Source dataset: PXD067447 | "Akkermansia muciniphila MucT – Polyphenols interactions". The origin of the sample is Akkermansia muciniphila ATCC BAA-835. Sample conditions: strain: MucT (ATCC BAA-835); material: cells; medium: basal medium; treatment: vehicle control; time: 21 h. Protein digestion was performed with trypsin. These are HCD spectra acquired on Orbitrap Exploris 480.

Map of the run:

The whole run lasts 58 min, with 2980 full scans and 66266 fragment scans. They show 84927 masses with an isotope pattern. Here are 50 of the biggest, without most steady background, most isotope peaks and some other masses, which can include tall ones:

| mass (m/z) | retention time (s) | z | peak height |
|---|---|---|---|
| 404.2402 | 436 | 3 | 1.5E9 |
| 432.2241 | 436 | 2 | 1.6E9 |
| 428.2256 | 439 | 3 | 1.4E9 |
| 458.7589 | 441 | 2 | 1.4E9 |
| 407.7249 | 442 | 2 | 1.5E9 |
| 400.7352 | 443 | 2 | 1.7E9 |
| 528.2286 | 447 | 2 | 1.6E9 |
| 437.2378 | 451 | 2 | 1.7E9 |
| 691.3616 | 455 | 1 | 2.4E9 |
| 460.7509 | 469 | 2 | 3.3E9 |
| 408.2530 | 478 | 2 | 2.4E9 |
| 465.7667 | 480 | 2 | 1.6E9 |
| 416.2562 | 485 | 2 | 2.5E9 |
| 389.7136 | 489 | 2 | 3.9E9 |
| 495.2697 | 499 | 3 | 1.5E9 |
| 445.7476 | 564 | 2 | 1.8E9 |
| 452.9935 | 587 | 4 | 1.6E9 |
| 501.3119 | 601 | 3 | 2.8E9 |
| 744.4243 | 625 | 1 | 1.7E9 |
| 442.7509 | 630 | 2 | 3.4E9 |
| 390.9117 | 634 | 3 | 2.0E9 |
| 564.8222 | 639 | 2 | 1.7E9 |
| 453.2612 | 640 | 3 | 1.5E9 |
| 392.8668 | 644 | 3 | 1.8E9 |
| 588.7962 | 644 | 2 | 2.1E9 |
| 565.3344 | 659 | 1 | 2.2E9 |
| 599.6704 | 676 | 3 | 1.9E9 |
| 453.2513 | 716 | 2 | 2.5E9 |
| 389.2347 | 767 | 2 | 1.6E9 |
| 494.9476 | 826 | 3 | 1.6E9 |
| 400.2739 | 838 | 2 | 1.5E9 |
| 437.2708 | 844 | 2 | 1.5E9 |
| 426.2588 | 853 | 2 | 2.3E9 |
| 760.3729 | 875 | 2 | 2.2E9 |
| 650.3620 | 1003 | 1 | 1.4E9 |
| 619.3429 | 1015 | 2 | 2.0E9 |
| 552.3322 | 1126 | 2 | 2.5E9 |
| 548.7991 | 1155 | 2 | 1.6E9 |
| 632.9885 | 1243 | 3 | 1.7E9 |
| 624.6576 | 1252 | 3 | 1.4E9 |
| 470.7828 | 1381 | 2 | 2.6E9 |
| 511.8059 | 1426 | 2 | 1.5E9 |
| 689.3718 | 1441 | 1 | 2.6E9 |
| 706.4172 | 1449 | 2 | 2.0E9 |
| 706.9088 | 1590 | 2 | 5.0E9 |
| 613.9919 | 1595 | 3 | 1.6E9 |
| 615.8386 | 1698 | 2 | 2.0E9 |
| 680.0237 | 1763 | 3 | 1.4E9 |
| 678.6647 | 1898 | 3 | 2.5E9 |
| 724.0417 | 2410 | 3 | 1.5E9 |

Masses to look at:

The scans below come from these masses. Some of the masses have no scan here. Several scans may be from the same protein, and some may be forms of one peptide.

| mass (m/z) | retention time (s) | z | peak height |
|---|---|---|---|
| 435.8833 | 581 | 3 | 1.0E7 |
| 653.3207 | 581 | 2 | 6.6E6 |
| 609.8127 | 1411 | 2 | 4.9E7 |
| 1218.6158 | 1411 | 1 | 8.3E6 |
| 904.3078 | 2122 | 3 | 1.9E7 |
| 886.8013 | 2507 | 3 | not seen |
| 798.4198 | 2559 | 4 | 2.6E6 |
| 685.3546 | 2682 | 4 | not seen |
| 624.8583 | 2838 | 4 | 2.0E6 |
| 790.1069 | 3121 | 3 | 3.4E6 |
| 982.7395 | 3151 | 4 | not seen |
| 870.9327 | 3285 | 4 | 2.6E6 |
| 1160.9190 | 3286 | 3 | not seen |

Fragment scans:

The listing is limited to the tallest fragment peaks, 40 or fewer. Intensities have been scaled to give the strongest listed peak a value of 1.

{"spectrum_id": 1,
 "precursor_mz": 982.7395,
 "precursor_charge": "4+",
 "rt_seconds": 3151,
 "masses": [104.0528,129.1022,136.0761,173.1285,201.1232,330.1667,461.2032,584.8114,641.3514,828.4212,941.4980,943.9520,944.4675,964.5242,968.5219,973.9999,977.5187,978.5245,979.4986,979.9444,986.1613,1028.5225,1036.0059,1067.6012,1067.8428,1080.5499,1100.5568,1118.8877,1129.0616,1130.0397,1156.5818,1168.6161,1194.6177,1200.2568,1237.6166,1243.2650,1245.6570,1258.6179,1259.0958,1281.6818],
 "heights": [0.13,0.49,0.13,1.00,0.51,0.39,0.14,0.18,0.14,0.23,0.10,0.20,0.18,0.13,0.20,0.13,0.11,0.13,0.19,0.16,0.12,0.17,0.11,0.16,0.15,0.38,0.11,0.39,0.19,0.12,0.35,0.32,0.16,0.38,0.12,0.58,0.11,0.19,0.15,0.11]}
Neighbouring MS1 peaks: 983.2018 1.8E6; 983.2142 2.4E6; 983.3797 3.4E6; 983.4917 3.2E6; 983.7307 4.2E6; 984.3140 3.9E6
Shortlist:
1) TVEMLDGVQARLVGAMGELATMEEDLPKYDAKGYAR [strong, 90%]
From: Corrinoid adenosyltransferase (Amuc_0913, B2UQL0)
Fragment matches: 1168.62 = y10, 584.81 = y10++, 1281.68 = y11, 641.35 = y11++, 943.95 = y16++, 1036.01 = y18++, 1129.06 = y20++, 1258.62 = y23++, 1028.52 = y28+++, 1080.55 = y30+++, 1118.89 = y31+++, 1156.58 = y32+++, 1200.26 = y33+++, 1243.27 = y34+++, 201.12 = b2, 330.17 = b3, 461.20 = b4, 173.13 = a2, 104.05 = imm(M), 136.08 = imm(Y)

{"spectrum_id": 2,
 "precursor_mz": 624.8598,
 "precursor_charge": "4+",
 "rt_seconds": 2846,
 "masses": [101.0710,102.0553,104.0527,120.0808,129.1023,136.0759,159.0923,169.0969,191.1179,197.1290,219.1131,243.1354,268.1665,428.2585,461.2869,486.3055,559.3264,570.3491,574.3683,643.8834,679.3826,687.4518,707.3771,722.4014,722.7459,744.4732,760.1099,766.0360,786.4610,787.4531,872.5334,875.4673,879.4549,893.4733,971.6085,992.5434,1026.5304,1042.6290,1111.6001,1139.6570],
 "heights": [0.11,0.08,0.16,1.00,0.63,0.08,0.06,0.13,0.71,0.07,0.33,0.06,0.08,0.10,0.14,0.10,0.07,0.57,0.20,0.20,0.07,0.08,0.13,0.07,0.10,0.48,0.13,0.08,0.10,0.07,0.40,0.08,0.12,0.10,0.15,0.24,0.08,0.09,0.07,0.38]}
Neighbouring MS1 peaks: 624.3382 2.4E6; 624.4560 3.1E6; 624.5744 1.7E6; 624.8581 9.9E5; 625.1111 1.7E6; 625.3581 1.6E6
Shortlist:
1) AFLELDHVSVVFPAVQGLLSARK [strong, 90%]
From: ABC transporter related (Amuc_0672, B2UPX4)
Fragment matches: 461.29 = y4, 574.37 = y5, 687.45 = y6, 744.47 = y7, 872.53 = y8, 971.61 = y9, 486.31 = y9++, 1042.63 = y10, 570.35 = y11++, 643.88 = y12++, 786.46 = y15++, 679.38 = y19+++, 722.40 = y20+++, 1139.66 = y21++, 760.11 = y21+++, 219.11 = b2, 1111.60 = b10, 129.10 = y1-H2O, 428.26 = y8-NH3++, 191.12 = a2, 169.10 = internal PA, 243.14 = internal LE, 268.17 = internal PAV, 101.07 = imm(Q), 102.06 = imm(E), 120.08 = imm(F)

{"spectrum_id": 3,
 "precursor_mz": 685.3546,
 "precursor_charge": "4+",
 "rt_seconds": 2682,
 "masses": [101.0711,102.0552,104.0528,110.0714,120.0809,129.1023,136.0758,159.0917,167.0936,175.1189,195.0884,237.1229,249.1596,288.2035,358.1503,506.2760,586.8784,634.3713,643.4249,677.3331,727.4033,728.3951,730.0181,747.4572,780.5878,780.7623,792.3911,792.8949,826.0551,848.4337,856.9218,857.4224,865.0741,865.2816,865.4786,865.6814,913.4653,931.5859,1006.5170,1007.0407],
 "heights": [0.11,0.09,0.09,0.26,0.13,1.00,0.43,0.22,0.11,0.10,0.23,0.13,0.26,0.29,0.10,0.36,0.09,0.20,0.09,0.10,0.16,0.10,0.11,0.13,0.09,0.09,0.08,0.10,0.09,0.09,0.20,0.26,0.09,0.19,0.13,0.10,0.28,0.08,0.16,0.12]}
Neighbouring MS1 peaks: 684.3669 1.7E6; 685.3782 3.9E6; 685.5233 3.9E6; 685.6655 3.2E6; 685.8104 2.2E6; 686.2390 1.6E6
Shortlist:
1) IKAEDVAWLEEQAHLLEKECDIR [strong, 90%]
From: Corrinoid adenosyltransferase (Amuc_0913, B2UQL0)
Fragment matches: 175.12 = y1, 288.20 = y2, 792.39 = y13++, 856.92 = y14++, 1006.52 = y16++, 727.40 = b7, 913.47 = b8, 101.07 = imm(Q), 102.06 = imm(E), 110.07 = imm(H), 159.09 = imm(W), 792.89 = y13++ M+1, 857.42 = y14++ M+1

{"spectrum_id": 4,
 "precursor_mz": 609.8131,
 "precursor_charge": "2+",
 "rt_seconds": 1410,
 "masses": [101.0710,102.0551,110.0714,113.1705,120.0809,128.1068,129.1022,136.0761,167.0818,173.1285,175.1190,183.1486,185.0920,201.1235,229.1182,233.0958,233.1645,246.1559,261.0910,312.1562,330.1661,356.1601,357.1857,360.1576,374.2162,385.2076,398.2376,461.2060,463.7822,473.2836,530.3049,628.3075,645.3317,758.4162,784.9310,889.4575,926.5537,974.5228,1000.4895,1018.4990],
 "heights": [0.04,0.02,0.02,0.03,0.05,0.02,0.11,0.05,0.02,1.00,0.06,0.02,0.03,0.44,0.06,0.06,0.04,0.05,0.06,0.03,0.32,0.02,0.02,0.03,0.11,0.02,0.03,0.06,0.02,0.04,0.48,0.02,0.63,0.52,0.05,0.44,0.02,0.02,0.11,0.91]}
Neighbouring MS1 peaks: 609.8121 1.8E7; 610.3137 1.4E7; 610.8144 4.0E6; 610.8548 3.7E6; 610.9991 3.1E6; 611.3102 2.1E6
Against scan 1, this peptide measures about 2709.32 Da lighter. Recurring here: scan 1's b2, b3 and b4.
Shortlist:
1) TVEMLDGVQAR [very strong, 99%]
From: Corrinoid adenosyltransferase (Amuc_0913, B2UQL0)
Fragment matches: 175.12 = y1, 246.16 = y2, 374.22 = y3, 473.28 = y4, 530.30 = y5, 645.33 = y6, 758.42 = y7, 889.46 = y8, 1018.50 = y9, 201.12 = b2, 330.17 = b3, 461.21 = b4, 357.19 = y3-NH3, 628.31 = y6-NH3, 1000.49 = y9-H2O, 312.16 = b3-H2O, 173.13 = a2, 229.12 = internal VE, 233.10 = internal EM-CO, 261.09 = internal EM, 360.16 = internal VEM, 385.21 = internal LDGV, 101.07 = imm(Q), 102.06 = imm(E)

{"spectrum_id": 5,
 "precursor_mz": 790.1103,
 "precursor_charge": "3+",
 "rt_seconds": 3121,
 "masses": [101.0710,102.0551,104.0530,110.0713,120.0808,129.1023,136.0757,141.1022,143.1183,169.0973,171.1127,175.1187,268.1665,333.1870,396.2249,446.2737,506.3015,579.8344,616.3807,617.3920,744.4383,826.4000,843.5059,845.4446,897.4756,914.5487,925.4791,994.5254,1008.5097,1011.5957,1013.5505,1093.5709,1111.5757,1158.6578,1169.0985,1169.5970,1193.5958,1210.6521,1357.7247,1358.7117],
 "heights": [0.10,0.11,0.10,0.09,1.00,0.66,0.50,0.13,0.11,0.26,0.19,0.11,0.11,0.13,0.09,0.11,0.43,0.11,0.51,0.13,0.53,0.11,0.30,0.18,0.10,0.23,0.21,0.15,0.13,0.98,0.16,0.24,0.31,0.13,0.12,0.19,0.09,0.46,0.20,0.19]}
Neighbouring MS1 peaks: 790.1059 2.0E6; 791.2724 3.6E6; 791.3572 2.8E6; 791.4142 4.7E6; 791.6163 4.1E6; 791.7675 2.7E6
Relative to scan 2, this peptide measures about 128.10 Da lighter. The peaks in common include that scan's b10. Moved by the same mass: scan 2's y4 to 333.19 (y3 here), y5 to 446.27 (y4 here), y7 to 616.38 (y6 here), y8 to 744.44 (y7 here), y9 to 843.51 (y8 here).
Shortlist:
1) AFLELDHVSVVFPAVQGLLSAR [very strong, 99%]
From: ABC transporter related (Amuc_0672, B2UPX4)
Fragment matches: 175.12 = y1, 333.19 = y3, 446.27 = y4, 616.38 = y6, 744.44 = y7, 843.51 = y8, 914.55 = y9, 1011.60 = y10, 506.30 = y10++, 1158.66 = y11, 579.83 = y11++, 826.40 = b7, 925.48 = b8, 1111.58 = b10, 1210.65 = b11, 1357.72 = b12, 1093.57 = b10-H2O, 141.10 = internal PA-CO, 143.12 = internal AV-CO, 169.10 = internal PA, 171.11 = internal AV, 268.17 = internal PAV, 396.22 = internal PAVQ, 101.07 = imm(Q), 102.06 = imm(E), 110.07 = imm(H), 120.08 = imm(F)

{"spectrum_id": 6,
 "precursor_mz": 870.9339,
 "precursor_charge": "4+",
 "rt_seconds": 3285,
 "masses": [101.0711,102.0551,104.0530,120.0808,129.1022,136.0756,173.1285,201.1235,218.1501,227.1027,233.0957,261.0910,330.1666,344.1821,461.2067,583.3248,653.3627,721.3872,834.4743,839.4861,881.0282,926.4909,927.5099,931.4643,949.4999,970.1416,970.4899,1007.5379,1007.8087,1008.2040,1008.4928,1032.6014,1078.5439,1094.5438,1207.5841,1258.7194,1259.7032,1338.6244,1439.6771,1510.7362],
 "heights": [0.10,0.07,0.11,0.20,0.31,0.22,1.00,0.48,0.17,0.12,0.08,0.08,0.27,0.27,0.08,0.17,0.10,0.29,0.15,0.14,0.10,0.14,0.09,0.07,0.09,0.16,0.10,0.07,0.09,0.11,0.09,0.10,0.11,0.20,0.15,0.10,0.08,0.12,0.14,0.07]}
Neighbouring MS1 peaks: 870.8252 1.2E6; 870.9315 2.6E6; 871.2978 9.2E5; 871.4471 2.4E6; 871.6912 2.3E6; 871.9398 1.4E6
Against scan 1, this peptide measures about 447.22 Da lighter. Shared peaks include that scan's b2, b3 and b4. Moved by the same mass, divided by the ion's charge: scan 1's y10 to 721.39 (y6 here), y11 to 834.47 (y7 here), y30+++ to 931.46 (y26+++ here).
Shortlist:
1) TVEMLDGVQARLVGAMGELATMEEDLPKYDAK [strong, 90%]
From: Corrinoid adenosyltransferase (Amuc_0913, B2UQL0)
Fragment matches: 218.15 = y2, 721.39 = y6, 834.47 = y7, 949.50 = y8, 1078.54 = y9, 1207.58 = y10, 1338.62 = y11, 1439.68 = y12, 931.46 = y26+++, 201.12 = b2, 330.17 = b3, 461.21 = b4, 129.10 = y1-H2O, 173.13 = a2, 233.10 = internal TM, 261.09 = internal EM, 101.07 = imm(Q), 102.06 = imm(E), 104.05 = imm(M), 136.08 = imm(Y)

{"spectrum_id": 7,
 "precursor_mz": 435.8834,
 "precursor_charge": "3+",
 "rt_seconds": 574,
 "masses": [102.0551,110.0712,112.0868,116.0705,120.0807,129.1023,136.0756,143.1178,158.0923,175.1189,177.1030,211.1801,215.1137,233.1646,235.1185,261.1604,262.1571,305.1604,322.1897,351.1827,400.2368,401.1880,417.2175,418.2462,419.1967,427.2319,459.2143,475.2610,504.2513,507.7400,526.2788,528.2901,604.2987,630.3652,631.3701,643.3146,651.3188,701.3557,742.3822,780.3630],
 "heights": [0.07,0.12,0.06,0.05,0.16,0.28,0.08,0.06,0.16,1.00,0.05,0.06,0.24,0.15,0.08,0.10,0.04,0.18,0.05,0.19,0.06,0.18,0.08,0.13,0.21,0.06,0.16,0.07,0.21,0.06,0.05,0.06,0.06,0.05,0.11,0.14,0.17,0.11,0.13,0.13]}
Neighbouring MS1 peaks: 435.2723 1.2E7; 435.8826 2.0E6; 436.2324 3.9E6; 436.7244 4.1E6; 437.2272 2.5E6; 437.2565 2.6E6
Shortlist:
1) KYPHEFSGGQR [very strong, 99%]
From: ABC transporter related (Amuc_0672, B2UPX4)
Fragment matches: 175.12 = y1, 417.22 = y4, 504.25 = y5, 651.32 = y6, 780.36 = y7, 459.21 = y8++, 507.74 = y9++, 526.28 = b4, 158.09 = y1-NH3, 235.12 = internal PH, 102.06 = imm(E), 110.07 = imm(H), 112.09 = imm(R-NH3), 120.08 = imm(F), 136.08 = imm(Y)

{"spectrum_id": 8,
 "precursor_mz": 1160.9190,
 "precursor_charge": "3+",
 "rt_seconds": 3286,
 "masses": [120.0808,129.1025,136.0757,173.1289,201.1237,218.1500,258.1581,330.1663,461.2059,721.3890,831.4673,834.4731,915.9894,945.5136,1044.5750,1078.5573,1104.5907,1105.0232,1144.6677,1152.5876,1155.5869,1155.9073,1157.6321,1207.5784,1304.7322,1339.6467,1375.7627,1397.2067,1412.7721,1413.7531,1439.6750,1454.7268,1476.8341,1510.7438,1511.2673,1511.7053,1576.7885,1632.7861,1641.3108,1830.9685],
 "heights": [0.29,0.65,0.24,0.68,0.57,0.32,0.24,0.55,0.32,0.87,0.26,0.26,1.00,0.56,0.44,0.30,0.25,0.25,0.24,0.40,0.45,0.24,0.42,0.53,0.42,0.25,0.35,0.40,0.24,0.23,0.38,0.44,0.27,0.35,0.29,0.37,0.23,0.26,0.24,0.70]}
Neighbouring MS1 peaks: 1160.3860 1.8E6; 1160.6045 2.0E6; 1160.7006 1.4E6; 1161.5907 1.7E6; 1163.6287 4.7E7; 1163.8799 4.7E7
Same neutral mass as scan 6, at another charge and at about the same time. Shared peaks include that scan's b2, b3, b4, y2, y6, y7, y10 and y12.
Shortlist:
1) TVEMLDGVQARLVGAMGELATMEEDLPKYDAK [strong, 90%]
From: Corrinoid adenosyltransferase (Amuc_0913, B2UQL0)
Fragment matches: 218.15 = y2, 721.39 = y6, 834.47 = y7, 1207.58 = y10, 1439.68 = y12, 201.12 = b2, 330.17 = b3, 461.21 = b4, 129.10 = y1-H2O, 173.13 = a2, 136.08 = imm(Y)

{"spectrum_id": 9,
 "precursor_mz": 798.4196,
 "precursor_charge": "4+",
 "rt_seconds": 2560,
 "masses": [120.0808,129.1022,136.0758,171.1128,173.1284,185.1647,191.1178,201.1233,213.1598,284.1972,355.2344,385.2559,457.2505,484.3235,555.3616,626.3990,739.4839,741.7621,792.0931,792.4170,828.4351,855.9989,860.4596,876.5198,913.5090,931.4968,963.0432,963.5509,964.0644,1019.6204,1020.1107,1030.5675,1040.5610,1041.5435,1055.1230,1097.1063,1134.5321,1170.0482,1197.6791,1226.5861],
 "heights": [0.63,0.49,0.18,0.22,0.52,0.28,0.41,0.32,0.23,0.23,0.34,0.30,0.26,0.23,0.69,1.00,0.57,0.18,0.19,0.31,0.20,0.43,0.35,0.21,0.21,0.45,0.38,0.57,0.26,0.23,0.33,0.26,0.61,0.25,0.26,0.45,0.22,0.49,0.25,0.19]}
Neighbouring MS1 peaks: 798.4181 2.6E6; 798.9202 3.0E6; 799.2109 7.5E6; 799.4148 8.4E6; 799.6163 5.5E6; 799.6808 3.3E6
Shortlist:
1) IVEYGEADKVFSSPSHEYTQALLAAVPRL [strong, 90%]
From: ABC transporter related (Amuc_0672, B2UPX4)
Fragment matches: 385.26 = y3, 484.32 = y4, 555.36 = y5, 626.40 = y6, 739.48 = y7, 213.16 = b2, 1134.53 = b20++, 1170.05 = b21++, 1226.59 = b22++, 185.16 = a2, 355.23 = internal LAAV, 120.08 = imm(F), 136.08 = imm(Y)

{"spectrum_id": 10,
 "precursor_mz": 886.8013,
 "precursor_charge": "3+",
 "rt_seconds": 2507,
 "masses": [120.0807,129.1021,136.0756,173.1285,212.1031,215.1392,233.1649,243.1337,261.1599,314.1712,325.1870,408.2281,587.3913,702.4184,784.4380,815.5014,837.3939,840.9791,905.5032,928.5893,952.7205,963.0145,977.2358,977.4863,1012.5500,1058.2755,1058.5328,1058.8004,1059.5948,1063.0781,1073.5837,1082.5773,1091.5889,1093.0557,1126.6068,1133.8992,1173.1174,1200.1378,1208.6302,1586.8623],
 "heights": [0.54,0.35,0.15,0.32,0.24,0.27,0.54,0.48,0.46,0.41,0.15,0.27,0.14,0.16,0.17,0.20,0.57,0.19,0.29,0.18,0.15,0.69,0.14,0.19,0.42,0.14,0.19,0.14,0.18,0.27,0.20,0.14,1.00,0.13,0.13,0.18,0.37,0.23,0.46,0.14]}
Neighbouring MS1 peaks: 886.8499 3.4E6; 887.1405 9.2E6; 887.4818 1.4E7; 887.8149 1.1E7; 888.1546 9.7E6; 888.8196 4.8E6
Shortlist:
1) IEAYGTVDELNSLIGVVRHSGVSSR [strong, 90%]
From: Corrinoid adenosyltransferase (Amuc_0913, B2UQL0)
Fragment matches: 784.44 = y15++, 840.98 = y16++, 905.50 = y17++, 963.01 = y18++, 1012.55 = y19++, 1063.08 = y20++, 1091.59 = y21++, 1173.12 = y22++, 1208.63 = y23++, 243.13 = b2, 314.17 = b3, 1082.58 = y21-H2O++, 215.14 = a2, 136.08 = imm(Y)

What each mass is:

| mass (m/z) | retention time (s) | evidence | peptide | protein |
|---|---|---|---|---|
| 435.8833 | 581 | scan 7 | KYPHEFSGGQR | ABC transporter related (B2UPX4) |
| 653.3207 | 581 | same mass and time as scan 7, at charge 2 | KYPHEFSGGQR | ABC transporter related (B2UPX4) |
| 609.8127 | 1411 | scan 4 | TVEMLDGVQAR | Corrinoid adenosyltransferase (B2UQL0) |
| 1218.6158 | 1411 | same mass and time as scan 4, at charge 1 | TVEMLDGVQAR | Corrinoid adenosyltransferase (B2UQL0) |
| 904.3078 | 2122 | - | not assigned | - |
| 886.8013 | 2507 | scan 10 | IEAYGTVDELNSLIGVVRHSGVSSR | Corrinoid adenosyltransferase (B2UQL0) |
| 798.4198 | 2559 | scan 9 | IVEYGEADKVFSSPSHEYTQALLAAVPRL | ABC transporter related (B2UPX4) |
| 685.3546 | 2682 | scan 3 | IKAEDVAWLEEQAHLLEKECDIR | Corrinoid adenosyltransferase (B2UQL0) |
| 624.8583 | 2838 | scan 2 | AFLELDHVSVVFPAVQGLLSARK | ABC transporter related (B2UPX4) |
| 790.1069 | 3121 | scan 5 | AFLELDHVSVVFPAVQGLLSAR | ABC transporter related (B2UPX4) |
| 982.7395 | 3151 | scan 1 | TVEMLDGVQARLVGAMGELATMEEDLPKYDAKGYAR | Corrinoid adenosyltransferase (B2UQL0) |
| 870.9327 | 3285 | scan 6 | TVEMLDGVQARLVGAMGELATMEEDLPKYDAK | Corrinoid adenosyltransferase (B2UQL0) |
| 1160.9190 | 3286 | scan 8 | TVEMLDGVQARLVGAMGELATMEEDLPKYDAK | Corrinoid adenosyltransferase (B2UQL0) |

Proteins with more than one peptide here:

- Scans 1, 3, 4, 6, 8 and 10: 5 peptides of Corrinoid adenosyltransferase (Amuc_0913, B2UQL0). These scans cover residues 28-111 of its 185 residues.
- Scans 2, 5, 7 and 9: 4 peptides of ABC transporter related (Amuc_0672, B2UPX4). These scans cover residues 2-24, 150-160 and 233-261 of its 261 residues.